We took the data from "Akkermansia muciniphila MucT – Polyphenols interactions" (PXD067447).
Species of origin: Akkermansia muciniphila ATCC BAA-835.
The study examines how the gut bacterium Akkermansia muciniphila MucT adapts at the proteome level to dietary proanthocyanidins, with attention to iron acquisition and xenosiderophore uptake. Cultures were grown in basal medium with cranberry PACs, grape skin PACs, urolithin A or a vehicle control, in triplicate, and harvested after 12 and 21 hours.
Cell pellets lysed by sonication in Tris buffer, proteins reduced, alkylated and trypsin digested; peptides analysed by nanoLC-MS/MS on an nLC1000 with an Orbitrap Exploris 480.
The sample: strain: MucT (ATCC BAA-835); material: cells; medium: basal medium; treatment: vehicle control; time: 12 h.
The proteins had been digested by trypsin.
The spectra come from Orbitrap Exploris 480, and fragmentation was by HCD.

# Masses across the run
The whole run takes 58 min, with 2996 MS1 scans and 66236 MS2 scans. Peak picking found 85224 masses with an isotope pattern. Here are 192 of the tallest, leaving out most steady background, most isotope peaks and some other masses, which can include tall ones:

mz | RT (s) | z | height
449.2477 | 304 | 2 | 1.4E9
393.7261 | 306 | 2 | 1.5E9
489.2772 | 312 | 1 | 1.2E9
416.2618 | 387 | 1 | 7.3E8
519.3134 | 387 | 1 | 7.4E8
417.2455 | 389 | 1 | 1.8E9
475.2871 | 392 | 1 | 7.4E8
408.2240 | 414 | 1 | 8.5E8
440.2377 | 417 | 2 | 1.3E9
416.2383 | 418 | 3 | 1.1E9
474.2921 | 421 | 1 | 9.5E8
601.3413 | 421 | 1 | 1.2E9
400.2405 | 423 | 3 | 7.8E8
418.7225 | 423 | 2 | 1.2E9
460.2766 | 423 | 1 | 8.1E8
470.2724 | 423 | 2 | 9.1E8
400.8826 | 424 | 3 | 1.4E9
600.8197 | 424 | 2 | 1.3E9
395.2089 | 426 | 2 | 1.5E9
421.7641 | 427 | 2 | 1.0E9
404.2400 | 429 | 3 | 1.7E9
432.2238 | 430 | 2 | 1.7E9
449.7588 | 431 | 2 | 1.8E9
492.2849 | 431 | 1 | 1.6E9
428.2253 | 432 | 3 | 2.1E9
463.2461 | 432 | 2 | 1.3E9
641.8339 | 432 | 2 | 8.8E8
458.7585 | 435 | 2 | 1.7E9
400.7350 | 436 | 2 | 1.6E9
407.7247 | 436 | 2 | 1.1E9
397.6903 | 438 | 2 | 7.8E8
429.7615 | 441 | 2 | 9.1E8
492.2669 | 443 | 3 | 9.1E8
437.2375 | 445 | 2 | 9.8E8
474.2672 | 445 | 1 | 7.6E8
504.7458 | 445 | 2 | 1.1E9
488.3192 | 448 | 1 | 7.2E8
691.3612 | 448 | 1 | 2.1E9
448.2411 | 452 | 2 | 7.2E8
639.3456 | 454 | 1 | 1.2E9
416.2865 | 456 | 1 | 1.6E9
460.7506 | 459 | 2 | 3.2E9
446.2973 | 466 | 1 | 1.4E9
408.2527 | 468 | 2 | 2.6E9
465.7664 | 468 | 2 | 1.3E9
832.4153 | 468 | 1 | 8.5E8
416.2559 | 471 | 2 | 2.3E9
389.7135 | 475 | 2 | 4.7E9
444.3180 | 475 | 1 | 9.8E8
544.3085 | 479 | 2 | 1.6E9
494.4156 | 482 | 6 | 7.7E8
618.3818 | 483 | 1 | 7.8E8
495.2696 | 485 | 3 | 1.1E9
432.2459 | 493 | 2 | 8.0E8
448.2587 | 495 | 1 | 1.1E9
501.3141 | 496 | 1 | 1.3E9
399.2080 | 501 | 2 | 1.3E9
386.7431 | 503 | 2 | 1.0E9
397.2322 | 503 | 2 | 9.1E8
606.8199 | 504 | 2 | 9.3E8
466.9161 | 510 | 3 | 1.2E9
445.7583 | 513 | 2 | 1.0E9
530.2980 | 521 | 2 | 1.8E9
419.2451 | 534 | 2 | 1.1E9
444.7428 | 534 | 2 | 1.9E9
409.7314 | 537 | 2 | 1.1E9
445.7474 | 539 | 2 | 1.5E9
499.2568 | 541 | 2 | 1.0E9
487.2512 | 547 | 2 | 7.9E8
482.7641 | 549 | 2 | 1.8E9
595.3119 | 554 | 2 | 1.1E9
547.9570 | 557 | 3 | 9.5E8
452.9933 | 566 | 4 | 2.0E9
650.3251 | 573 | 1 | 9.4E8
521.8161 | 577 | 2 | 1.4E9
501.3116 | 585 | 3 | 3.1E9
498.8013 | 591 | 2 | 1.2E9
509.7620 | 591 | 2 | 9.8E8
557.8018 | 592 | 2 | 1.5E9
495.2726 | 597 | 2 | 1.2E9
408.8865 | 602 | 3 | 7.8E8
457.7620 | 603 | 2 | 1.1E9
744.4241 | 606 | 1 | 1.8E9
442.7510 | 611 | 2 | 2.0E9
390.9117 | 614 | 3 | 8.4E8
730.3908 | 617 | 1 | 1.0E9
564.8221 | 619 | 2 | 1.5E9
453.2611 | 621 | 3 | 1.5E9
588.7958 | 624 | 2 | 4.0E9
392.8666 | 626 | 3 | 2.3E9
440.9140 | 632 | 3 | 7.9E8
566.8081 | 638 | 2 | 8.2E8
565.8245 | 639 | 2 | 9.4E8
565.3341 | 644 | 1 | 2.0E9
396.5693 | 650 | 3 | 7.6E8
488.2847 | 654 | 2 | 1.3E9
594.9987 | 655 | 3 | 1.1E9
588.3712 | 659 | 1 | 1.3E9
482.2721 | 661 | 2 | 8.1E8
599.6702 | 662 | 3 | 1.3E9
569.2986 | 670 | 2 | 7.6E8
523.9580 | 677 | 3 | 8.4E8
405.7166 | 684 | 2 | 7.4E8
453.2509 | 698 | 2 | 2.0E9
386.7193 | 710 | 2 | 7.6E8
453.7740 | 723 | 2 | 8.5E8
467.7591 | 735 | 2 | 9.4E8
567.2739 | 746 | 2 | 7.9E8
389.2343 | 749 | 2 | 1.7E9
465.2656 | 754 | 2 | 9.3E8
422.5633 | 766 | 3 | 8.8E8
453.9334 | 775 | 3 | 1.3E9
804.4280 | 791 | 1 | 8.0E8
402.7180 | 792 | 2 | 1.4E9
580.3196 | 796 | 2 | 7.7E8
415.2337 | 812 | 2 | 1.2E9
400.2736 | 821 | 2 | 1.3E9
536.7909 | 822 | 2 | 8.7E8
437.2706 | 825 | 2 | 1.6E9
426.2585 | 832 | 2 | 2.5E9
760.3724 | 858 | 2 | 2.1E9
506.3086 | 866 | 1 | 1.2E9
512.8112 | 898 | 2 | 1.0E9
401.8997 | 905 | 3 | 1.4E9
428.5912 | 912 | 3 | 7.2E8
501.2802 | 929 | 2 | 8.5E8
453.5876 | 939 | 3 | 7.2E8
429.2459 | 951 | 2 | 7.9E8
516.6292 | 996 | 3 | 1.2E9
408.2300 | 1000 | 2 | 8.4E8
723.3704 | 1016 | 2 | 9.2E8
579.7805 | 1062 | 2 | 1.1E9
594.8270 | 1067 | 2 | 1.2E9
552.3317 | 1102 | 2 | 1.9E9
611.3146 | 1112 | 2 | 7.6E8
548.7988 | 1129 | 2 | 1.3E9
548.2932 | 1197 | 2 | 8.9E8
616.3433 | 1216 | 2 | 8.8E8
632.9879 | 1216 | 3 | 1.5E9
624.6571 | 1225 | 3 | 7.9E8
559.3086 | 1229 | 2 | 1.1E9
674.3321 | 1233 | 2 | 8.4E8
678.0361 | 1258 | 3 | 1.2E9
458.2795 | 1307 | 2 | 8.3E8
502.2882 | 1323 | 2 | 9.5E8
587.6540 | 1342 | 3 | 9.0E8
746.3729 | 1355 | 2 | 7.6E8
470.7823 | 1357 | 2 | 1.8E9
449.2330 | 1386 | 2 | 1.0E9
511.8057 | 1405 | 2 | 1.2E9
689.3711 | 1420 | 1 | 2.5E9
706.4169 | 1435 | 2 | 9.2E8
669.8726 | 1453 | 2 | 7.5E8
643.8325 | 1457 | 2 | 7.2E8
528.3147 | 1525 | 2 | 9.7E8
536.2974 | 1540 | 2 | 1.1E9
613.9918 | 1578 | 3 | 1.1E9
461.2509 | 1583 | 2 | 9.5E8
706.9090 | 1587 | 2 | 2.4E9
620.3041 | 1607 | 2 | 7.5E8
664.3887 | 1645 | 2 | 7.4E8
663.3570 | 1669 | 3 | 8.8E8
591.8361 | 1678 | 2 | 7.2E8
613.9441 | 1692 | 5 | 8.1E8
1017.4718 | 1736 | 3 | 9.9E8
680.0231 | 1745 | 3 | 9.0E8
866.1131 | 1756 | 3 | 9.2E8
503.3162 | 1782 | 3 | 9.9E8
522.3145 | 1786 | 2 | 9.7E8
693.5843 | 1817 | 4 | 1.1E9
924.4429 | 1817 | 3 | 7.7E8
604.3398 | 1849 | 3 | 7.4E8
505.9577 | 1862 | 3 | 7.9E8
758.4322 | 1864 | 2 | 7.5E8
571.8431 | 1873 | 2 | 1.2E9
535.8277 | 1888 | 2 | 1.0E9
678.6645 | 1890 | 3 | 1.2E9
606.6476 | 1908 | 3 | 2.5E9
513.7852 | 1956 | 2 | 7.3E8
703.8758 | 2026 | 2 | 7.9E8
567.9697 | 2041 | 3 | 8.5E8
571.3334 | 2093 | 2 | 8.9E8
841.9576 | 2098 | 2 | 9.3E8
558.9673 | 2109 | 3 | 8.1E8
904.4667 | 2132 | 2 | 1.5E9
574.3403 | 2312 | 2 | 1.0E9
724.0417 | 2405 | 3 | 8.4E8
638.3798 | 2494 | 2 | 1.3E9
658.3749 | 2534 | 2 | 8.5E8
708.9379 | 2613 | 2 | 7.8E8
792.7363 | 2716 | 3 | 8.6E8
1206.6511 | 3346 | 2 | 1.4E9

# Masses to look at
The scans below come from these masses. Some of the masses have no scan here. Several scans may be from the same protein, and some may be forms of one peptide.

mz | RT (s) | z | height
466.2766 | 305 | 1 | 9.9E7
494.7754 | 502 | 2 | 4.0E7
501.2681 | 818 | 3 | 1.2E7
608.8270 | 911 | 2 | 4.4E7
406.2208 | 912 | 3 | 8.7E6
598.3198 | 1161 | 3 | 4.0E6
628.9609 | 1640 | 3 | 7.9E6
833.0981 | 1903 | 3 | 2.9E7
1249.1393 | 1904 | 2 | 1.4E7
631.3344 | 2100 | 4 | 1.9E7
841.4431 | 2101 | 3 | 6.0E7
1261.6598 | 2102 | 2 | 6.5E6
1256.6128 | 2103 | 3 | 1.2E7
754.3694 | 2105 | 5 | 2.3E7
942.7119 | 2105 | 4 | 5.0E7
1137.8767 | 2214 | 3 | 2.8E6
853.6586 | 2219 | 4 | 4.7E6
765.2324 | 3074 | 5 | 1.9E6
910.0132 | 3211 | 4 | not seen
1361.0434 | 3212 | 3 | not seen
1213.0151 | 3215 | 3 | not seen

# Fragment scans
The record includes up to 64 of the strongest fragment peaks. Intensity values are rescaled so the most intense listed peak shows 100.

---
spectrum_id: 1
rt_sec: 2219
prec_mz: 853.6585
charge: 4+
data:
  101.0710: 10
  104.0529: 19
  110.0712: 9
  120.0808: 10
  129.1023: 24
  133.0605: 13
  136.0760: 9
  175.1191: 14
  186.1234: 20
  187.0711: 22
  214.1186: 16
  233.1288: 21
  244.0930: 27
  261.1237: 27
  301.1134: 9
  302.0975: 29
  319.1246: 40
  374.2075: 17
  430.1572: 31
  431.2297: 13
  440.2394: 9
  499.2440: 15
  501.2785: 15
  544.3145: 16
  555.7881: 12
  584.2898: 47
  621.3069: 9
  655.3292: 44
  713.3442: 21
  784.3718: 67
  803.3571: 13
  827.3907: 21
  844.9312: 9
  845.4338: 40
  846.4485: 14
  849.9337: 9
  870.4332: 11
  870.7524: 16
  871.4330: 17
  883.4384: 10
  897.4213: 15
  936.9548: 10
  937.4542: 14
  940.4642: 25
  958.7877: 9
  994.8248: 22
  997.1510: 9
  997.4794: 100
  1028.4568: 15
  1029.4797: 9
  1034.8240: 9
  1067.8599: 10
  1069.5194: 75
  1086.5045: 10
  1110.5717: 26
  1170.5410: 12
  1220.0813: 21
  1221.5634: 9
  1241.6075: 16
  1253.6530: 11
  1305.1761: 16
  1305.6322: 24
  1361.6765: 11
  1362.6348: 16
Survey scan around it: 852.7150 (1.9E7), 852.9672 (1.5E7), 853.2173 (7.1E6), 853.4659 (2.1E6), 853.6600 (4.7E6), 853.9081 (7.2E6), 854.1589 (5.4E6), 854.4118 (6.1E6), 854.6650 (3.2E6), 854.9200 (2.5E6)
Ion assignments: 175.1191 (y1); 440.2394 (y4); 584.2898 (y6); 655.3292 (y7); 784.3718 (y8); 883.4384 (y9); 940.4642 (y10); 997.4794 (y11); 499.2440 (y11²⁺); 1110.5717 (y12); 555.7881 (y12²⁺); 1241.6075 (y13); 621.3069 (y13²⁺); 1069.5194 (y21²⁺); 713.3442 (y21³⁺); 1170.5410 (y23²⁺); 1220.0813 (y24²⁺); 870.4332 (y26³⁺); 1361.6765 (y27²⁺); 994.8248 (y29³⁺); 187.0711 (b2); 302.0975 (b3); 430.1572 (b4); 803.3571 (b7); 1305.6322 (b25-H2O²⁺); 214.1186 (GGV internal); 233.1288 (PY-CO internal); 244.0930 (DQ internal); 261.1237 (PY internal); 374.2075 (PYL internal); 431.2297 (PYLG internal); 544.3145 (PYLGI internal); 101.0710 (imm Q); 104.0529 (imm M); 110.0712 (imm H); 136.0760 (imm Y)
Candidate: ADDQPYLGIVSDPRWDGEGVMIGGVEAGSGAHR
Match probability: 99%
Protein: PDZ/DHR/GLGF domain protein (Amuc_0175, B2ULX5)

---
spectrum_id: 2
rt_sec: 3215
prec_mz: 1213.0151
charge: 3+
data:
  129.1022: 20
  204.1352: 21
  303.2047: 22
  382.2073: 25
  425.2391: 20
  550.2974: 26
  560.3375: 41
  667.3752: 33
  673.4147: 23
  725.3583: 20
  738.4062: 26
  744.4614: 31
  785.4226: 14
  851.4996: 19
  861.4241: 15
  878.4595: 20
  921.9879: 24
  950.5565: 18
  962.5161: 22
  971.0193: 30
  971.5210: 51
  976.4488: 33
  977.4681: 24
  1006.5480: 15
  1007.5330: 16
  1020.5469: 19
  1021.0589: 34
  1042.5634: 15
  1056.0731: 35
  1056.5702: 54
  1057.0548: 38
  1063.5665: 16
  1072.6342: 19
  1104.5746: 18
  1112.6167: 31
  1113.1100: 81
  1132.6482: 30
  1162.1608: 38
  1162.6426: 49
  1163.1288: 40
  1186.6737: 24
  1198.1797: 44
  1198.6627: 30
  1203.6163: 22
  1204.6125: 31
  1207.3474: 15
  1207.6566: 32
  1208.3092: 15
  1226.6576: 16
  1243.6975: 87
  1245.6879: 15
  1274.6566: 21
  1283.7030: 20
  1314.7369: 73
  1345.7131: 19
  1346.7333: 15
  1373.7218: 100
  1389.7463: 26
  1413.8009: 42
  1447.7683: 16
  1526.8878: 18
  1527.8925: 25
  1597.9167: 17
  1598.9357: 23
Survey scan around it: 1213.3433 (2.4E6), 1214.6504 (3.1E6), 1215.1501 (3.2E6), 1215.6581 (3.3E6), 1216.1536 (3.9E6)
Ion assignments: 204.1352 (y2); 303.2047 (y3); 560.3375 (y6); 673.4147 (y7); 744.4614 (y8); 1072.6342 (y11); 1186.6737 (y12); 1243.6975 (y13); 1314.7369 (y14); 1413.8009 (y15); 1526.8878 (y16); 1597.9167 (y17); 1132.6482 (y24²⁺); 861.4241 (b6); 976.4488 (b7); 1203.6163 (b9); 1274.6566 (b10); 1373.7218 (b11); 785.4226 (b13²⁺); 971.0193 (b17²⁺); 1020.5469 (b18²⁺); 1056.0731 (b19²⁺); 1112.6167 (b20²⁺); 129.1022 (y1-H2O); 1226.6576 (y13-NH3); 1207.3474 (p-NH3³⁺); 382.2073 (PVGQ internal); 971.5210 (b17²⁺ M+1); 1056.5702 (b19²⁺ M+1); 1204.6125 (b9 M+1); 1527.8925 (y16 M+1)
Candidate: EIFREWDKVAVPVGQSVVALVAGNTQVALGTVVGK
Match probability: 99%
Protein: PDZ/DHR/GLGF domain protein (Amuc_0175, B2ULX5)

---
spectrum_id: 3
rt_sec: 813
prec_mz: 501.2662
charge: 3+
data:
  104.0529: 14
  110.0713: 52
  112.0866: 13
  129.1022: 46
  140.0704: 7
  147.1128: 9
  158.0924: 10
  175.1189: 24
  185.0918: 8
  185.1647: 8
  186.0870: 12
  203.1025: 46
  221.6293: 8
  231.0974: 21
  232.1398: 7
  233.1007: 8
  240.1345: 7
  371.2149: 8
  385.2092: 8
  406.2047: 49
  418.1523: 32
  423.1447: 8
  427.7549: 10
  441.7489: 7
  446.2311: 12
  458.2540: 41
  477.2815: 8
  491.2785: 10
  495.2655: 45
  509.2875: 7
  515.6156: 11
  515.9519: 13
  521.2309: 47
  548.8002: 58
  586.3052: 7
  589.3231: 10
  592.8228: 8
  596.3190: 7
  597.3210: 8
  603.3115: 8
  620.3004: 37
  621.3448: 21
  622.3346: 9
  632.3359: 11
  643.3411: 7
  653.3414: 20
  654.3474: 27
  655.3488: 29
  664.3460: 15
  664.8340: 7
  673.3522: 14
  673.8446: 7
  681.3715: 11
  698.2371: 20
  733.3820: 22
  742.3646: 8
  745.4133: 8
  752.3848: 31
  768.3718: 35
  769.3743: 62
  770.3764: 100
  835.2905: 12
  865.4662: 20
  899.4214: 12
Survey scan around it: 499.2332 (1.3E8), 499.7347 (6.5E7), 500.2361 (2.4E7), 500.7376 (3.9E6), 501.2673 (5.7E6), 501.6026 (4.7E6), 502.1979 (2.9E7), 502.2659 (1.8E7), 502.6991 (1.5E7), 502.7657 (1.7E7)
Ion assignments: 175.1189 (y1); 232.1398 (y2); 406.2047 (y4); 521.2309 (y5); 620.3004 (y6); 733.3820 (y7); 458.2540 (y12³⁺); 221.6293 (b3²⁺); 385.2092 (b6²⁺); 441.7489 (b7²⁺); 548.8002 (b9²⁺); 664.3460 (b12²⁺); 158.0924 (y1-NH3); 621.3448 (b5-NH3); 752.3848 (b6-NH3); 865.4662 (b7-NH3); 495.2655 (p-H2O³⁺); 655.3488 (PVMLVD internal); 104.0529 (imm M); 112.0866 (imm R-NH3)
Candidate: ERRPVMLVDSSGR
Match probability: 90%
Protein: PDZ/DHR/GLGF domain protein (Amuc_0175, B2ULX5)

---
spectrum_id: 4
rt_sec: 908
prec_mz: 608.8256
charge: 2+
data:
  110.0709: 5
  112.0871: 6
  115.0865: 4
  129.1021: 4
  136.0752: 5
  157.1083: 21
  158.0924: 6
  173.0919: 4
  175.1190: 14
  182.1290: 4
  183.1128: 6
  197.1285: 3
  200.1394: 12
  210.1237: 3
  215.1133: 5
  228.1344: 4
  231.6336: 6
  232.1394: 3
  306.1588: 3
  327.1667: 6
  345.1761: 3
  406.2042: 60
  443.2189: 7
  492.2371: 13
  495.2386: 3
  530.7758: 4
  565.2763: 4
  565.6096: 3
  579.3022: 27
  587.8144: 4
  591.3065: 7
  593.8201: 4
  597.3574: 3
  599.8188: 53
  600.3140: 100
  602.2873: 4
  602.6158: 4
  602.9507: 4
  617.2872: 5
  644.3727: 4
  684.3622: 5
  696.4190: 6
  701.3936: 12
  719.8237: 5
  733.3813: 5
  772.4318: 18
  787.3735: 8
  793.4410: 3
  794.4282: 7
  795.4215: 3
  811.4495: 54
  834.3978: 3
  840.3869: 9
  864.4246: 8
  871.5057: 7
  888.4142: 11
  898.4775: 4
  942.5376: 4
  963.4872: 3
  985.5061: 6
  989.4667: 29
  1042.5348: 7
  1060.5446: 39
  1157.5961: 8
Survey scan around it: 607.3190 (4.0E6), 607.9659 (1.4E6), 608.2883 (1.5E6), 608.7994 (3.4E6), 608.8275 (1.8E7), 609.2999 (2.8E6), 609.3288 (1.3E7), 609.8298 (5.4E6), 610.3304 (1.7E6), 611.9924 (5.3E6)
Against scan 3, this peptide measures about 285.14 Da lighter. Shared peaks include that scan's y1, y2, y4 and y7.
Ion assignments: 175.1190 (y1); 232.1394 (y2); 406.2042 (y4); 733.3813 (y7); 864.4246 (y8); 963.4872 (y9); 1060.5446 (y10); 530.7758 (y10²⁺); 597.3574 (b5); 696.4190 (b6); 811.4495 (b7); 898.4775 (b8); 985.5061 (b9); 1042.5348 (b10); 157.1083 (y1-H2O); 158.0924 (y1-NH3); 215.1133 (y2-NH3); 602.2873 (y6-H2O); 793.4410 (b7-H2O); 794.4282 (b7-NH3); 599.8188 (p-H2O²⁺); 600.3140 (p-NH3²⁺); 197.1285 (PV internal); 112.0871 (imm R-NH3)
Candidate: RPVMLVDSSGR
Match probability: 99%
Protein: PDZ/DHR/GLGF domain protein (Amuc_0175, B2ULX5)
Likely interfering peptide: QVTTCQLHMR, 2+, precursor 608.80. Ions: 228.1344 (b2); 306.1588 (y2); 443.2189 (y3); 684.3622 (y5); 787.3735 (y6); 888.4142 (y7); 989.4667 (y8)

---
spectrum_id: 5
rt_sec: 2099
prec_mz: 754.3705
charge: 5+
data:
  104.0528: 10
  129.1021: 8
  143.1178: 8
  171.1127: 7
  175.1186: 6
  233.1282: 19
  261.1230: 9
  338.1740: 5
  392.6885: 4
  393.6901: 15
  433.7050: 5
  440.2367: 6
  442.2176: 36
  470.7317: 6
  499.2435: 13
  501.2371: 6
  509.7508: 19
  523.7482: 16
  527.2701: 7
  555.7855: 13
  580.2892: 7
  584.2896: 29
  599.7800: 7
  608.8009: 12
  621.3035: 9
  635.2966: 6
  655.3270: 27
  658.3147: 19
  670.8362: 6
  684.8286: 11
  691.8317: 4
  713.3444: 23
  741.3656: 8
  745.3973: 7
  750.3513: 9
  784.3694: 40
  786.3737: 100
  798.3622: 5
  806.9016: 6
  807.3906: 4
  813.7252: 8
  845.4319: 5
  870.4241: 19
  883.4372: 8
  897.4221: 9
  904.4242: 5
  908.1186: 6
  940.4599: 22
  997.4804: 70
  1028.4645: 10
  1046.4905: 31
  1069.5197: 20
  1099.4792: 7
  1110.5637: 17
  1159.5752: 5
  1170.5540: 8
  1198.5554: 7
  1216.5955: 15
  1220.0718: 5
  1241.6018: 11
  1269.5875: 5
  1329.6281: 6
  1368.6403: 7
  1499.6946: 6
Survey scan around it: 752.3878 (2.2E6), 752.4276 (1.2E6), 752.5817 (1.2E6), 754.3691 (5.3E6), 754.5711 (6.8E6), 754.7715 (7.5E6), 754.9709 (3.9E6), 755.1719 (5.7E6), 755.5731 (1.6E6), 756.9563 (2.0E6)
Compared with scan 1, this peptide measures about 356.21 Da heavier. The peaks in common include scan 1's y12, y12²⁺, y13, y13²⁺, y21²⁺, y21³⁺, y24²⁺ and y26³⁺. Shifted by that mass: that scan's b3 to 658.3147 (b6 here), b4 to 786.3737 (b7 here), b7 to 1159.5752 (b10 here).
Ion assignments: 175.1186 (y1); 440.2367 (y4); 527.2701 (y5); 584.2896 (y6); 655.3270 (y7); 784.3694 (y8); 392.6885 (y8²⁺); 940.4599 (y10); 470.7317 (y10²⁺); 997.4804 (y11); 499.2435 (y11²⁺); 1110.5637 (y12); 555.7855 (y12²⁺); 1241.6018 (y13); 621.3035 (y13²⁺); 670.8362 (y14²⁺); 1069.5197 (y21²⁺); 713.3444 (y21³⁺); 1220.0718 (y24²⁺); 813.7252 (y24³⁺); 870.4241 (y26³⁺); 908.1186 (y27³⁺); 658.3147 (b6); 786.3737 (b7); 393.6901 (b7²⁺); 442.2176 (b8²⁺); 1046.4905 (b9); 523.7482 (b9²⁺); 1159.5752 (b10); 580.2892 (b10²⁺); 1216.5955 (b11); 608.8009 (b11²⁺); 1329.6281 (b24²⁺); 433.7050 (b8-NH3²⁺); 806.9016 (b15-H2O²⁺); 807.3906 (b15-NH3²⁺); 143.1178 (LG-CO internal); 171.1127 (LG internal); 233.1282 (PY-CO internal); 261.1230 (PY internal); 104.0528 (imm M)
Candidate: SLRADDQPYLGIVSDPRWDGEGVMIGGVEAGSGAHR
Match probability: 99%
Protein: PDZ/DHR/GLGF domain protein (Amuc_0175, B2ULX5)

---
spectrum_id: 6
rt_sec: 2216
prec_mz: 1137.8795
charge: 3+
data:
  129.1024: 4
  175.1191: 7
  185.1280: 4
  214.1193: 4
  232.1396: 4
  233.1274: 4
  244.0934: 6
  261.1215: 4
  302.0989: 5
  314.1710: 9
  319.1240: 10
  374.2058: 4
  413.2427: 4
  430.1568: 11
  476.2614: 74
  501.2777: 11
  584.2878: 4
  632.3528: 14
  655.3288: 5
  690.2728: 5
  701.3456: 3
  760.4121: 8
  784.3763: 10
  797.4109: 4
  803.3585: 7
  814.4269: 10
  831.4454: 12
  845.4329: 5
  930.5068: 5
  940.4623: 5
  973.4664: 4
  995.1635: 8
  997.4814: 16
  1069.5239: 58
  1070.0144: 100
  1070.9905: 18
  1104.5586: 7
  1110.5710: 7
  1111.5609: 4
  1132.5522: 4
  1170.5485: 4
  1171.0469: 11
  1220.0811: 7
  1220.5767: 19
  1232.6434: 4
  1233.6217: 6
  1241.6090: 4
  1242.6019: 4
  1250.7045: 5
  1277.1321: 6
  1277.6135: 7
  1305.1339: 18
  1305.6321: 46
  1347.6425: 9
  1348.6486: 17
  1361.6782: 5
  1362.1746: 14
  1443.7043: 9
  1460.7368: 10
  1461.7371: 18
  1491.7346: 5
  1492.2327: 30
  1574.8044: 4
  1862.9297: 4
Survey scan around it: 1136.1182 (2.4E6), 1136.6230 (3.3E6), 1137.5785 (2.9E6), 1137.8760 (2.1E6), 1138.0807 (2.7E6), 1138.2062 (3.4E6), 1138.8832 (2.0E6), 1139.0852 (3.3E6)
Same neutral mass as scan 1, at another charge and at about the same time. Shared peaks include scan 1's y10, y11, y12, y13, y21²⁺, y23²⁺, y24²⁺ and y27²⁺.
Ion assignments: 175.1191 (y1); 584.2878 (y6); 655.3288 (y7); 784.3763 (y8); 940.4623 (y10); 997.4814 (y11); 1110.5710 (y12); 1241.6090 (y13); 1069.5239 (y21²⁺); 1170.5485 (y23²⁺); 1220.0811 (y24²⁺); 1305.1339 (y26²⁺); 1361.6782 (y27²⁺); 1491.7346 (y29²⁺); 302.0989 (b3); 430.1568 (b4); 690.2728 (b6); 803.3585 (b7); 973.4664 (b9); 1305.6321 (b25-H2O²⁺); 214.1193 (GGV internal); 244.0934 (GEG internal); 374.2058 (PYL internal); 1171.0469 (y23²⁺ M+1); 1220.5767 (y24²⁺ M+1); 1242.6019 (y13 M+1); 1362.1746 (y27²⁺ M+1)
Candidate: ADDQPYLGIVSDPRWDGEGVMIGGVEAGSGAHR
Match probability: 90%
Protein: PDZ/DHR/GLGF domain protein (Amuc_0175, B2ULX5)

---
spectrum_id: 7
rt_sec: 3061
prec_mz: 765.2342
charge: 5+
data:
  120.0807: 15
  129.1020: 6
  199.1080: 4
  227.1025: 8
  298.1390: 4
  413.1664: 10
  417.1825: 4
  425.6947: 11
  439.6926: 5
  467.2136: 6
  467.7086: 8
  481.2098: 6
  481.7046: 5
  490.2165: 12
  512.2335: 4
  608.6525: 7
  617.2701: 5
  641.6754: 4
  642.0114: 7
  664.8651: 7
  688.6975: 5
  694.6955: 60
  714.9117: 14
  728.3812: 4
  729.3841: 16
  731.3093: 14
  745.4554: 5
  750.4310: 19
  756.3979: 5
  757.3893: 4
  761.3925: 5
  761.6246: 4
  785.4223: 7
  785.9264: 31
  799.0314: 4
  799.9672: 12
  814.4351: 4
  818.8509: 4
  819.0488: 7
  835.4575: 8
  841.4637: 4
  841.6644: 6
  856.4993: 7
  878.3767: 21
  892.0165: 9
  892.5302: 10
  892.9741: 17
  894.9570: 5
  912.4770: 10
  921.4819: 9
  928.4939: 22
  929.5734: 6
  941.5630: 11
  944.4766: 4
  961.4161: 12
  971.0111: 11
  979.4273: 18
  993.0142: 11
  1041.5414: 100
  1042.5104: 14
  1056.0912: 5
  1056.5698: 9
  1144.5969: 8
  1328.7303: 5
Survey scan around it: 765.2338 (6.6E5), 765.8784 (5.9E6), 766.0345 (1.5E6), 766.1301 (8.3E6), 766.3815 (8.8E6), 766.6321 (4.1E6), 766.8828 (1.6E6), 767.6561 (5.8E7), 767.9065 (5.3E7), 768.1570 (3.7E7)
Compared with scan 2, this peptide measures about 185.11 Da heavier. Recurring here: scan 2's b13²⁺ and b17²⁺. Moved by the same mass: that scan's y6 to 745.4554 (y8 here), y8 to 929.5734 (y10 here).
Ion assignments: 745.4554 (y8); 929.5734 (y10); 714.9117 (y15²⁺); 750.4310 (y16²⁺); 799.9672 (y17²⁺); 856.4993 (y18²⁺); 892.0165 (y19²⁺); 941.5630 (y20²⁺); 785.4223 (b13²⁺); 921.4819 (b16²⁺); 971.0111 (b17²⁺); 129.1020 (y1-H2O); 912.4770 (b16-H2O²⁺); 761.6246 (p-H2O⁵⁺); 120.0807 (imm F)
Candidate: EIFREWDKVAVPVGQSVVALVAGNTQVALGTVVGKGK
Match probability: 90%
Protein: PDZ/DHR/GLGF domain protein (Amuc_0175, B2ULX5)

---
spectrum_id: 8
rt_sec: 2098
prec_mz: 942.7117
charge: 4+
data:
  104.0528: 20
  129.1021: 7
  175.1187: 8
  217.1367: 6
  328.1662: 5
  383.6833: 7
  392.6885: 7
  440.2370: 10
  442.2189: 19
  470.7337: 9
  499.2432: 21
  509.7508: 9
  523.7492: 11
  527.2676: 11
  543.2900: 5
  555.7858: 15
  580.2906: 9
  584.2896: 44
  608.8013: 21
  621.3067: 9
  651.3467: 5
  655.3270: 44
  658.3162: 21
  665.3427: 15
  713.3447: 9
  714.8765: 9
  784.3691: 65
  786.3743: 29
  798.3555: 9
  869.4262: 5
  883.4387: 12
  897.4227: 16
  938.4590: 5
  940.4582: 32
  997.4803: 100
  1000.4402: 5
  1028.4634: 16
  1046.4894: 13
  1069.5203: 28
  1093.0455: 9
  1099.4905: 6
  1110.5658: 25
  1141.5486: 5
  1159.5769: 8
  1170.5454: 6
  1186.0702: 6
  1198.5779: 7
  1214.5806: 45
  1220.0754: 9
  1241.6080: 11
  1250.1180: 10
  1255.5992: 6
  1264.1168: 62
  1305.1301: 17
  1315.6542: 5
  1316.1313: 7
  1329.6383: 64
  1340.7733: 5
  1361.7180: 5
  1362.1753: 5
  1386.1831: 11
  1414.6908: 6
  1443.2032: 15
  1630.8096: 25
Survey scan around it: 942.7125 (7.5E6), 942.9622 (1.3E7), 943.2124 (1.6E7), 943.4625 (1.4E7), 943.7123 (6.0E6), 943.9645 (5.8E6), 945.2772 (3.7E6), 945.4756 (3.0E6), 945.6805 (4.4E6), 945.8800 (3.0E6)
Same neutral mass as scan 5, at another charge and at about the same time. The peaks in common include that scan's y11²⁺, y12, y12²⁺, y13, y13²⁺, y21²⁺, y21³⁺ and y24²⁺.
Ion assignments: 175.1187 (y1); 440.2370 (y4); 527.2676 (y5); 584.2896 (y6); 655.3270 (y7); 328.1662 (y7²⁺); 784.3691 (y8); 392.6885 (y8²⁺); 940.4582 (y10); 470.7337 (y10²⁺); 997.4803 (y11); 499.2432 (y11²⁺); 1110.5658 (y12); 555.7858 (y12²⁺); 1241.6080 (y13); 621.3067 (y13²⁺); 1069.5203 (y21²⁺); 713.3447 (y21³⁺); 1170.5454 (y23²⁺); 1220.0754 (y24²⁺); 1305.1301 (y26²⁺); 543.2900 (b5); 658.3162 (b6); 786.3743 (b7); 442.2189 (b8²⁺); 1046.4894 (b9); 523.7492 (b9²⁺); 1159.5769 (b10); 580.2906 (b10²⁺); 608.8013 (b11²⁺); 665.3427 (b12²⁺); 714.8765 (b13²⁺); 1630.8096 (b15); 1093.0455 (b19²⁺); 1186.0702 (b21²⁺); 1214.5806 (b22²⁺); 1264.1168 (b23²⁺); 1329.6383 (b24²⁺); 1386.1831 (b25²⁺); 1414.6908 (b26²⁺); 1443.2032 (b27²⁺); 1198.5779 (b35³⁺); 383.6833 (y8-H2O²⁺); 1255.5992 (b23-NH3²⁺); 938.4590 (p-NH3⁴⁺); 104.0528 (imm M)
Candidate: SLRADDQPYLGIVSDPRWDGEGVMIGGVEAGSGAHR
Match probability: 99%
Protein: PDZ/DHR/GLGF domain protein (Amuc_0175, B2ULX5)

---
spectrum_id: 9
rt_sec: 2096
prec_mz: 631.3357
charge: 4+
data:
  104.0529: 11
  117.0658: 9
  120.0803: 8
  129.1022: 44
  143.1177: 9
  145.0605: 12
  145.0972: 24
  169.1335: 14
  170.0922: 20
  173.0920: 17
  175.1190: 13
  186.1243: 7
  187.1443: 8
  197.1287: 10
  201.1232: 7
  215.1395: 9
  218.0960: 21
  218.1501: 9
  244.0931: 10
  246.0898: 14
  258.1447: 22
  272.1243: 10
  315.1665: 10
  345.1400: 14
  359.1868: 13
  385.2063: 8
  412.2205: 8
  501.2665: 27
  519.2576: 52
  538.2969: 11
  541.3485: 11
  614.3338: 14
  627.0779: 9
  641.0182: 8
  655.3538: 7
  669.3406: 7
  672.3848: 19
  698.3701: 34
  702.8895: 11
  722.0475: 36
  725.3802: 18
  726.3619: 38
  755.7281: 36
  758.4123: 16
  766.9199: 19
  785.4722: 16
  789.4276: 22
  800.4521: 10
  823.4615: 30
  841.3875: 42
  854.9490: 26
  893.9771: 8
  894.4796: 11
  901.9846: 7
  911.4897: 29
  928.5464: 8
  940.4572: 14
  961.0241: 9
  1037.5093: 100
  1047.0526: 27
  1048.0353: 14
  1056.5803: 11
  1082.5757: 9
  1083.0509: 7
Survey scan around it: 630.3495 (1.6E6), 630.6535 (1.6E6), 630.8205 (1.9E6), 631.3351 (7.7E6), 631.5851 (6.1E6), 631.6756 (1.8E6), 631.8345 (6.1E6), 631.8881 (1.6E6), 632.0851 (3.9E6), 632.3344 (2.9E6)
Ion assignments: 175.1190 (y1); 538.2969 (y4); 669.3406 (y5); 726.3619 (y6); 841.3875 (y7); 940.4572 (y8); 1037.5093 (y9); 519.2576 (y9²⁺); 725.3802 (y13²⁺); 789.4276 (y14²⁺); 854.9490 (y15²⁺); 911.4897 (y16²⁺); 961.0241 (y17²⁺); 641.0182 (y17³⁺); 1047.0526 (y19²⁺); 698.3701 (y19³⁺); 1082.5757 (y20²⁺); 722.0475 (y20³⁺); 755.7281 (y21³⁺); 145.0605 (b2); 258.1447 (b3); 412.2205 (b5-H2O); 117.0658 (a2); 627.0779 (p-NH3⁴⁺); 145.0972 (TA-CO internal); 169.1335 (PV-CO internal); 173.0920 (TA internal); 186.1243 (GK internal); 187.1443 (LT-CO internal); 197.1287 (PV internal); 201.1232 (SI internal); 215.1395 (LT internal); 244.0931 (AGD internal); 272.1243 (GDV internal); 345.1400 (TAGD internal); 385.2063 (GDVL internal); 104.0529 (imm M)
Candidate: SGLTAGDVLMKLNGKPVDGMYSIR
Match probability: 99%
Protein: PDZ/DHR/GLGF domain protein (Amuc_0175, B2ULX5)

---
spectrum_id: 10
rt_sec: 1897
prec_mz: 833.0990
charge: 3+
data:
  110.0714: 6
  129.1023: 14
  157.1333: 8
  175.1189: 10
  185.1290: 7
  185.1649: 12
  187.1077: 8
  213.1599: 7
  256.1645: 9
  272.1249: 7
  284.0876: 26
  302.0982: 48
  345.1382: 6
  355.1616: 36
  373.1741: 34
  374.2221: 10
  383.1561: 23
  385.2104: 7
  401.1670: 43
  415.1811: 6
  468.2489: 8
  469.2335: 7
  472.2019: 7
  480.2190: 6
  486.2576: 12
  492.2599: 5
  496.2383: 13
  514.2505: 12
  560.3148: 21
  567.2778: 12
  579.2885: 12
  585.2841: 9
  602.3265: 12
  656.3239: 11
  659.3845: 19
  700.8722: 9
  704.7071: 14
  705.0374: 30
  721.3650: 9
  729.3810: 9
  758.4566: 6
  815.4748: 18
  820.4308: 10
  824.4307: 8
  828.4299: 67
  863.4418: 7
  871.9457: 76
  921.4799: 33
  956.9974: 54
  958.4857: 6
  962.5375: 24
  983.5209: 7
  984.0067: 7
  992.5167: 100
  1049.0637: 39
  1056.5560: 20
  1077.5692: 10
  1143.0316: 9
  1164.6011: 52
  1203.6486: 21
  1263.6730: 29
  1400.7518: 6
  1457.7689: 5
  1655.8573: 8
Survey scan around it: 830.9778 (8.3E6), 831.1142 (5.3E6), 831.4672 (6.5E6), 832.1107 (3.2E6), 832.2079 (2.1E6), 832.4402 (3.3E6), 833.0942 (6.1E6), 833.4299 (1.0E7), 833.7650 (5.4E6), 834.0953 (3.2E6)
Ion assignments: 175.1189 (y1); 560.3148 (y5); 659.3845 (y6); 758.4566 (y7); 815.4748 (y8); 962.5375 (y9); 1077.5692 (y10); 1164.6011 (y11); 1263.6730 (y12); 700.8722 (y13²⁺); 729.3810 (y14²⁺); 1655.8573 (y16); 828.4299 (y16²⁺); 871.9457 (y17²⁺); 921.4799 (y18²⁺); 956.9974 (y19²⁺); 992.5167 (y20²⁺); 1049.0637 (y21²⁺); 302.0982 (b3); 401.1670 (b4); 514.2505 (b5); 585.2841 (b6); 656.3239 (b7); 863.4418 (y17-NH3²⁺); 983.5209 (y20-H2O²⁺); 984.0067 (y20-NH3²⁺); 284.0876 (b3-H2O); 383.1561 (b4-H2O); 496.2383 (b5-H2O); 567.2778 (b6-H2O); 373.1741 (a4); 486.2576 (a5); 157.1333 (IA-CO internal); 185.1290 (IA internal); 185.1649 (VI-CO internal); 187.1077 (VS internal); 213.1599 (VI internal); 256.1645 (IAA internal); 272.1249 (GDV internal); 385.2104 (GDVI internal); 492.2599 (PTGHV internal); 579.2885 (PTGHVS internal); 110.0714 (imm H)
Candidate: EGDVIAAVSPTGHVSDFGVVSVAQR
Match probability: 99%
Protein: PDZ/DHR/GLGF domain protein (Amuc_0175, B2ULX5)

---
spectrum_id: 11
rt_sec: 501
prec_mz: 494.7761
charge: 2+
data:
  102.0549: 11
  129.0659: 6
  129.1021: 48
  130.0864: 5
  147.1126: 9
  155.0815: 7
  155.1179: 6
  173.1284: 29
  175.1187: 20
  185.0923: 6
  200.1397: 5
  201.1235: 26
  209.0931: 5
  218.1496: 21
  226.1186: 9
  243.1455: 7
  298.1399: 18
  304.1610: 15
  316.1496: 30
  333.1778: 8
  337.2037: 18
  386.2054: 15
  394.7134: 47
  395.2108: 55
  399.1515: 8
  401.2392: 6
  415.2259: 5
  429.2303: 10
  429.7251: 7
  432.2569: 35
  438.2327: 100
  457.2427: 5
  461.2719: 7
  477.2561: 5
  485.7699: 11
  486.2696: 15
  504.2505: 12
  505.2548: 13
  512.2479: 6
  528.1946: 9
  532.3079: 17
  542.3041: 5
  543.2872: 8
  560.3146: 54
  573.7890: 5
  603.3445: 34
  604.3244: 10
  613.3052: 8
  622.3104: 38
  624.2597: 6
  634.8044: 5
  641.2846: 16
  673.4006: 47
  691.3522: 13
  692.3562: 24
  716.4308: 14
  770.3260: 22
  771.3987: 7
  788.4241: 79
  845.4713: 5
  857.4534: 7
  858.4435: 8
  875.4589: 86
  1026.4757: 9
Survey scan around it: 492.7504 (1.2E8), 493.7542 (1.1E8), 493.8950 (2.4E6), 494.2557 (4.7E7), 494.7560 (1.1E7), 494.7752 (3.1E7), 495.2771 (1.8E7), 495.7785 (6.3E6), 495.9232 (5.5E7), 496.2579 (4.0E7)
Ion assignments: 175.1187 (y1); 304.1610 (y2); 432.2569 (y3); 560.3146 (y4); 673.4006 (y5); 337.2037 (y5²⁺); 788.4241 (y6); 394.7134 (y6²⁺); 875.4589 (y7); 438.2327 (y7²⁺); 201.1235 (b2); 316.1496 (b3); 429.2303 (b4); 415.2259 (y3-NH3); 542.3041 (y4-H2O); 543.2872 (y4-NH3); 771.3987 (y6-NH3); 386.2054 (y6-NH3²⁺); 857.4534 (y7-H2O); 298.1399 (b3-H2O); 173.1284 (a2); 401.2392 (a4); 485.7699 (p-H2O²⁺); 102.0549 (imm E)
Candidate: LSDLQKER
Match probability: 99%
Protein: PDZ/DHR/GLGF domain protein (Amuc_0175, B2ULX5)

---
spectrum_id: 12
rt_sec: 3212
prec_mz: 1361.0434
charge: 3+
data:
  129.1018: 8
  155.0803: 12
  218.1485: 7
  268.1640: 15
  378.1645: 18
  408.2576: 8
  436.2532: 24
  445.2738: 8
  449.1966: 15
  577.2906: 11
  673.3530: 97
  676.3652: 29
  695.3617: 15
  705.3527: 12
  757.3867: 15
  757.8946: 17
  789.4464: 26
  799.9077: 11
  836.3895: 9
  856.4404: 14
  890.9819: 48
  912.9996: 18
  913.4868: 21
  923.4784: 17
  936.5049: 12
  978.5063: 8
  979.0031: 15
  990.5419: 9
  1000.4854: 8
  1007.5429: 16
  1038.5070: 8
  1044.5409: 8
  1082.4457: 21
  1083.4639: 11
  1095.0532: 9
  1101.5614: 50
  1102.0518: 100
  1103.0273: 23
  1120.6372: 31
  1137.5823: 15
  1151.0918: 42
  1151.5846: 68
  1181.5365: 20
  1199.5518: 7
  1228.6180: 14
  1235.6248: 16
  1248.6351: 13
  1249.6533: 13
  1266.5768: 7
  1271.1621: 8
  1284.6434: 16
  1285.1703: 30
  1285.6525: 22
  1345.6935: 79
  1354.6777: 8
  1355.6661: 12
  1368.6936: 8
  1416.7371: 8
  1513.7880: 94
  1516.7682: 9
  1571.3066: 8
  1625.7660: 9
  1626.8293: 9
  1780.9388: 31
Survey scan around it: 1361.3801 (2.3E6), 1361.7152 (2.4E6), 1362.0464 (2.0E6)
Ion assignments: 218.1485 (y2); 445.2738 (y4); 695.3617 (y6); 923.4784 (y8); 1038.5070 (y9); 1151.5846 (y10); 1248.6351 (y11); 1345.6935 (y12); 673.3530 (y12²⁺); 1416.7371 (y13); 1513.7880 (y14); 757.3867 (y14²⁺); 1780.9388 (y17); 890.9819 (y17²⁺); 378.1645 (b3); 449.1966 (b4); 577.2906 (b5); 676.3652 (b6); 789.4464 (b7); 936.5049 (b8); 1007.5429 (b9); 1120.6372 (b10); 799.9077 (b14²⁺); 856.4404 (b15²⁺); 912.9996 (b16²⁺); 978.5063 (b17²⁺); 1101.5614 (b19²⁺); 1151.0918 (b20²⁺); 1284.6434 (b23²⁺); 1368.6936 (b25²⁺); 129.1018 (y1-H2O); 990.5419 (b9-NH3); 1571.3066 (b29-NH3²⁺); 155.0803 (PG internal); 268.1640 (PGL internal); 436.2532 (PGLPA internal); 705.3527 (PEHDLL internal); 757.8946 (y14²⁺ M+1); 979.0031 (b17²⁺ M+1)
Candidate: VYDAKVLFALPEHDLLMMDVPGLPAPPIDLDSYVQAK
Match probability: 99%
Protein: PDZ/DHR/GLGF domain protein (Amuc_0175, B2ULX5)

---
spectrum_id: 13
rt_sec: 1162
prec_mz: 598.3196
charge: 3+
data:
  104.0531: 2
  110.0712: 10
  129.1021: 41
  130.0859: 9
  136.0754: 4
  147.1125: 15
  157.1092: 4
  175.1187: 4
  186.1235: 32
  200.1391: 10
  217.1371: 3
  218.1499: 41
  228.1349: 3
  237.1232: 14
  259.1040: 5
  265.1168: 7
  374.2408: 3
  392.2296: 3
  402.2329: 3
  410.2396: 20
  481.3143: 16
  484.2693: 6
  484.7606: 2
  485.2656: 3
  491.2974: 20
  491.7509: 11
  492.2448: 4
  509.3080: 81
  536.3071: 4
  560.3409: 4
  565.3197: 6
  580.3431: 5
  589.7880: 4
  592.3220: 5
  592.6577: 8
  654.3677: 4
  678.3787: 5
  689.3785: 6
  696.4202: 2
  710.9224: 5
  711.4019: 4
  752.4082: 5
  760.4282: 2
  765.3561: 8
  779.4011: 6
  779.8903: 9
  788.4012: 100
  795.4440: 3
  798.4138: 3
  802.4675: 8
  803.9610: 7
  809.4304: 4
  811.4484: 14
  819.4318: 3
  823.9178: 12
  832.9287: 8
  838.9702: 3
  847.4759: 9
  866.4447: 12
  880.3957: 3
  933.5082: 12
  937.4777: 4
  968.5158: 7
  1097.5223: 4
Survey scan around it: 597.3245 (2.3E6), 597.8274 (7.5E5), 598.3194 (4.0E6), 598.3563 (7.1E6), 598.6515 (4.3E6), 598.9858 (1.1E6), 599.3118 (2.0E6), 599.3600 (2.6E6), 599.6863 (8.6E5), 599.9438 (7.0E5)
Ion assignments: 147.1125 (y1); 218.1499 (y2); 491.7509 (y9²⁺); 1097.5223 (y10); 484.2693 (b4); 696.4202 (b6); 811.4484 (b7); 788.4012 (b14²⁺); 823.9178 (b15²⁺); 129.1021 (y1-H2O); 130.0859 (y1-NH3); 200.1391 (y2-H2O); 589.7880 (y11-H2O²⁺); 779.4011 (b14-H2O²⁺); 779.8903 (b14-NH3²⁺); 104.0531 (imm M); 136.0754 (imm Y)
Candidate: RPVMLVDSSGRVYDAK
Match probability: 90%
Protein: PDZ/DHR/GLGF domain protein (Amuc_0175, B2ULX5)

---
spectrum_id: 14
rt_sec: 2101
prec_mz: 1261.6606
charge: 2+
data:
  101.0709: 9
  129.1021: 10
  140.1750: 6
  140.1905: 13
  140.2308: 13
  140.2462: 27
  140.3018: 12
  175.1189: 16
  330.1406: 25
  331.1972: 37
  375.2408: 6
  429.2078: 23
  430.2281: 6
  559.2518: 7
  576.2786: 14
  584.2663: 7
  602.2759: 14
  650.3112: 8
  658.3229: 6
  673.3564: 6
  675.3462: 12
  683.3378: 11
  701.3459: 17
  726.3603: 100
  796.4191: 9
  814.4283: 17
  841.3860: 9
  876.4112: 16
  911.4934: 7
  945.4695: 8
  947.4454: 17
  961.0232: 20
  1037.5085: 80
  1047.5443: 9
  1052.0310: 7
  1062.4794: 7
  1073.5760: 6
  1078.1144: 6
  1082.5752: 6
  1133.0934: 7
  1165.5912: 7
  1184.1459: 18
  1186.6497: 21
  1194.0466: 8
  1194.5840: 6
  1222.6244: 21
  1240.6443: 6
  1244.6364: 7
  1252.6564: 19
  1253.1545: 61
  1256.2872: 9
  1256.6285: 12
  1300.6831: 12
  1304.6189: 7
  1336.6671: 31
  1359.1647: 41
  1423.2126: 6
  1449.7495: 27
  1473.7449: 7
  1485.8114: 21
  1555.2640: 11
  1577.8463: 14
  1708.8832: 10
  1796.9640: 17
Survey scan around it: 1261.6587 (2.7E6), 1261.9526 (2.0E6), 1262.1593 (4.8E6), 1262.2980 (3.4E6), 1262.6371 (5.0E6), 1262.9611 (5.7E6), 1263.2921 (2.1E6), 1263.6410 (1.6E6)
The same neutral mass as scan 9, in a different charge state and at about the same time. Shared peaks include that scan's y1, y6, y7, y9, y16²⁺, y17²⁺ and y20²⁺.
Ion assignments: 175.1189 (y1); 726.3603 (y6); 841.3860 (y7); 1037.5085 (y9); 1165.5912 (y10); 1222.6244 (y11); 1336.6671 (y12); 1449.7495 (y13); 1577.8463 (y14); 1708.8832 (y15); 911.4934 (y16²⁺); 961.0232 (y17²⁺); 1082.5752 (y20²⁺); 1133.0934 (y21²⁺); 430.2281 (b5); 602.2759 (b7); 701.3459 (b8); 814.4283 (b9); 945.4695 (b10); 1073.5760 (b11); 1186.6497 (b12); 1300.6831 (b13); 1485.8114 (b15); 1796.9640 (b18); 584.2663 (b7-H2O); 683.3378 (b8-H2O); 796.4191 (b9-H2O); 1252.6564 (p-H2O²⁺); 1253.1545 (p-NH3²⁺)
Candidate: SGLTAGDVLMKLNGKPVDGMYSIR
Match probability: 99%
Protein: PDZ/DHR/GLGF domain protein (Amuc_0175, B2ULX5)
Likely interfering peptide: SNQVFVYTKPGMDITPTVMKELNKDAPEGFDPSK, 3+, precursor 1261.96. Ions: 330.1406 (b3); 331.1972 (y3); 429.2078 (b4); 576.2786 (b5); 650.3112 (y6); 675.3462 (b6); 876.4112 (y8); 947.4454 (y9); 1062.4794 (y10); 1304.6189 (y12)

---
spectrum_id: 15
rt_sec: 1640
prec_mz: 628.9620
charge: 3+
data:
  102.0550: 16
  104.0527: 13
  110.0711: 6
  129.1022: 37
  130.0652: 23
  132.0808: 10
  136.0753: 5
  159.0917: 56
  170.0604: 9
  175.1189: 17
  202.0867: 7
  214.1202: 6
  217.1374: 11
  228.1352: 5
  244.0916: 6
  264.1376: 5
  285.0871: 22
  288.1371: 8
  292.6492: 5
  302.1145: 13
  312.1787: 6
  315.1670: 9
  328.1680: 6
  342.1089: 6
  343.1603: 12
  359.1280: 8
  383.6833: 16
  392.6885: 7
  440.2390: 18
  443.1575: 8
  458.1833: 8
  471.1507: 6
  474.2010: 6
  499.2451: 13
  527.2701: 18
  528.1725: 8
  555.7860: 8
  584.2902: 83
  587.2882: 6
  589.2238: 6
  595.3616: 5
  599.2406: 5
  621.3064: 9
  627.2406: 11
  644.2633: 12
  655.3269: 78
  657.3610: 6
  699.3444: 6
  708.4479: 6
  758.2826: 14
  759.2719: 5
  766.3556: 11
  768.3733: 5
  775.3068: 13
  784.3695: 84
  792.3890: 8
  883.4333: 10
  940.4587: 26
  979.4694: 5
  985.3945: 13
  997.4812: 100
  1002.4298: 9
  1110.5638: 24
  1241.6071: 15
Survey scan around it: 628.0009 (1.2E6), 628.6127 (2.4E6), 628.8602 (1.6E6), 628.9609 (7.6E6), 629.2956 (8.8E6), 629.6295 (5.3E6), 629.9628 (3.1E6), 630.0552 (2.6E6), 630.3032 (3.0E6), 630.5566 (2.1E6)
Compared with scan 1, this peptide measures about 1526.74 Da lighter. Recurring here: that scan's y9, y10, y11, y11²⁺, y12, y12²⁺, y13 and y13²⁺.
Ion assignments: 175.1189 (y1); 312.1787 (y2); 440.2390 (y4); 527.2701 (y5); 264.1376 (y5²⁺); 584.2902 (y6); 292.6492 (y6²⁺); 655.3269 (y7); 328.1680 (y7²⁺); 784.3695 (y8); 392.6885 (y8²⁺); 883.4333 (y9); 940.4587 (y10); 997.4812 (y11); 499.2451 (y11²⁺); 1110.5638 (y12); 555.7860 (y12²⁺); 1241.6071 (y13); 621.3064 (y13²⁺); 699.3444 (y15²⁺); 792.3890 (y17²⁺); 302.1145 (b2); 644.2633 (b6); 775.3068 (b7); 1002.4298 (b10); 766.3556 (y8-H2O); 383.6833 (y8-H2O²⁺); 979.4694 (y11-H2O); 214.1202 (GGV internal); 228.1352 (IGG internal); 244.0916 (GEG internal); 288.1371 (GVM internal); 343.1603 (GEGV internal); 102.0550 (imm E); 104.0527 (imm M); 110.0711 (imm H); 159.0917 (imm W)
Candidate: WDGEGVMIGGVEAGSGAHR
Match probability: 99%
Protein: PDZ/DHR/GLGF domain protein (Amuc_0175, B2ULX5)

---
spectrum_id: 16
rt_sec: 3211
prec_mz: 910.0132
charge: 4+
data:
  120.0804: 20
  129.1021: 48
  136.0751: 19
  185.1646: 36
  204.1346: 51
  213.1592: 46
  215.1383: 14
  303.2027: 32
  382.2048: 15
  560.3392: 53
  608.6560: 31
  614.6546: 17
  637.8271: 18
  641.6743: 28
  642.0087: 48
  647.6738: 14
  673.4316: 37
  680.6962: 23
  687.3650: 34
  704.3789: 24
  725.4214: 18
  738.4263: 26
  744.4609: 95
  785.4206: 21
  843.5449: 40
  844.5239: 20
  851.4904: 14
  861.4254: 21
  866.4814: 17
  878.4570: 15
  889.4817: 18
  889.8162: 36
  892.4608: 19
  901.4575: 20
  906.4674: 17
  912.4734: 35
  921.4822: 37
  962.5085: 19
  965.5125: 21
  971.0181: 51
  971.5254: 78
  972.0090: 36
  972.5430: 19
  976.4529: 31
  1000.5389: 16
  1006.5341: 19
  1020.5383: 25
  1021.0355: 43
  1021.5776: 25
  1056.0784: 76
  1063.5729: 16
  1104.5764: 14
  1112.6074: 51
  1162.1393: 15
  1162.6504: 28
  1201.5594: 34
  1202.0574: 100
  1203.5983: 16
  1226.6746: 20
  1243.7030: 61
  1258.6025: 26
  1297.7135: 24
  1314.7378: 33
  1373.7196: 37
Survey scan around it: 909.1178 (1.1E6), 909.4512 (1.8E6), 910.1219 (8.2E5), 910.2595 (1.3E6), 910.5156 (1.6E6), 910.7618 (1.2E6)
Same neutral mass as scan 2, at another charge and at about the same time. The peaks in common include scan 2's b19²⁺, b20²⁺, y2, y3, y6, y8, y13 and y14.
Ion assignments: 204.1346 (y2); 303.2027 (y3); 560.3392 (y6); 673.4316 (y7); 744.4609 (y8); 1243.7030 (y13); 1314.7378 (y14); 861.4254 (b6); 976.4529 (b7); 1203.5983 (b9); 637.8271 (b10²⁺); 1373.7196 (b11); 687.3650 (b11²⁺); 785.4206 (b13²⁺); 921.4822 (b16²⁺); 614.6546 (b16³⁺); 971.0181 (b17²⁺); 647.6738 (b17³⁺); 1020.5383 (b18²⁺); 680.6962 (b18³⁺); 1056.0784 (b19²⁺); 704.3789 (b19³⁺); 1112.6074 (b20²⁺); 1162.1393 (b21²⁺); 889.4817 (b25³⁺); 129.1021 (y1-H2O); 1226.6746 (y13-NH3); 1297.7135 (y14-NH3); 912.4734 (b16-H2O²⁺); 962.5085 (b17-NH3²⁺); 215.1383 (a2); 185.1646 (LV-CO internal); 213.1592 (LV internal); 120.0804 (imm F); 889.8162 (b25³⁺ M+1); 971.5254 (b17²⁺ M+1); 1021.0355 (b18²⁺ M+1); 1162.6504 (b21²⁺ M+1)
Candidate: EIFREWDKVAVPVGQSVVALVAGNTQVALGTVVGK
Match probability: 99%
Protein: PDZ/DHR/GLGF domain protein (Amuc_0175, B2ULX5)

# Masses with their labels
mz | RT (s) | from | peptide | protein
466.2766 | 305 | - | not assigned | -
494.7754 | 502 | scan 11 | LSDLQKER | PDZ/DHR/GLGF domain protein (B2ULX5)
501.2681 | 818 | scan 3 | ERRPVMLVDSSGR | PDZ/DHR/GLGF domain protein (B2ULX5)
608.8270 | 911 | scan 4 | RPVMLVDSSGR | PDZ/DHR/GLGF domain protein (B2ULX5)
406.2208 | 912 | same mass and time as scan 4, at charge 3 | RPVMLVDSSGR | PDZ/DHR/GLGF domain protein (B2ULX5)
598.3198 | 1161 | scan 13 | RPVMLVDSSGRVYDAK | PDZ/DHR/GLGF domain protein (B2ULX5)
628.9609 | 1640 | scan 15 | WDGEGVMIGGVEAGSGAHR | PDZ/DHR/GLGF domain protein (B2ULX5)
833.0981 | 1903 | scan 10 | EGDVIAAVSPTGHVSDFGVVSVAQR | PDZ/DHR/GLGF domain protein (B2ULX5)
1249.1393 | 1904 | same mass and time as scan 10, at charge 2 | EGDVIAAVSPTGHVSDFGVVSVAQR | PDZ/DHR/GLGF domain protein (B2ULX5)
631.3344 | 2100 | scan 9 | SGLTAGDVLMKLNGKPVDGMYSIR | PDZ/DHR/GLGF domain protein (B2ULX5)
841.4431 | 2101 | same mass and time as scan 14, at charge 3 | SGLTAGDVLMKLNGKPVDGMYSIR | PDZ/DHR/GLGF domain protein (B2ULX5)
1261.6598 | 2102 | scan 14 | SGLTAGDVLMKLNGKPVDGMYSIR | PDZ/DHR/GLGF domain protein (B2ULX5)
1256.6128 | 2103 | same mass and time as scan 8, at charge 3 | SLRADDQPYLGIVSDPRWDGEGVMIGGVEAGSGAHR | PDZ/DHR/GLGF domain protein (B2ULX5)
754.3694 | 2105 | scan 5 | SLRADDQPYLGIVSDPRWDGEGVMIGGVEAGSGAHR | PDZ/DHR/GLGF domain protein (B2ULX5)
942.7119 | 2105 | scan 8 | SLRADDQPYLGIVSDPRWDGEGVMIGGVEAGSGAHR | PDZ/DHR/GLGF domain protein (B2ULX5)
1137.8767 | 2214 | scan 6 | ADDQPYLGIVSDPRWDGEGVMIGGVEAGSGAHR | PDZ/DHR/GLGF domain protein (B2ULX5)
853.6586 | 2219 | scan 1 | ADDQPYLGIVSDPRWDGEGVMIGGVEAGSGAHR | PDZ/DHR/GLGF domain protein (B2ULX5)
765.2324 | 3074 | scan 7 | EIFREWDKVAVPVGQSVVALVAGNTQVALGTVVGKGK | PDZ/DHR/GLGF domain protein (B2ULX5)
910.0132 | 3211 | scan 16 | EIFREWDKVAVPVGQSVVALVAGNTQVALGTVVGK | PDZ/DHR/GLGF domain protein (B2ULX5)
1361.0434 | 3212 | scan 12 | VYDAKVLFALPEHDLLMMDVPGLPAPPIDLDSYVQAK | PDZ/DHR/GLGF domain protein (B2ULX5)
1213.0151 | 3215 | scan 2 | EIFREWDKVAVPVGQSVVALVAGNTQVALGTVVGK | PDZ/DHR/GLGF domain protein (B2ULX5)

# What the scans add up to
- Scans 1, 2, 3, 4, 5, 6, 7, 8, 9, 10, 11, 12, 13, 14, 15 and 16: 12 peptides of PDZ/DHR/GLGF domain protein (Amuc_0175, B2ULX5). These scans cover residues 44-80 and 85-225 of its 390 residues.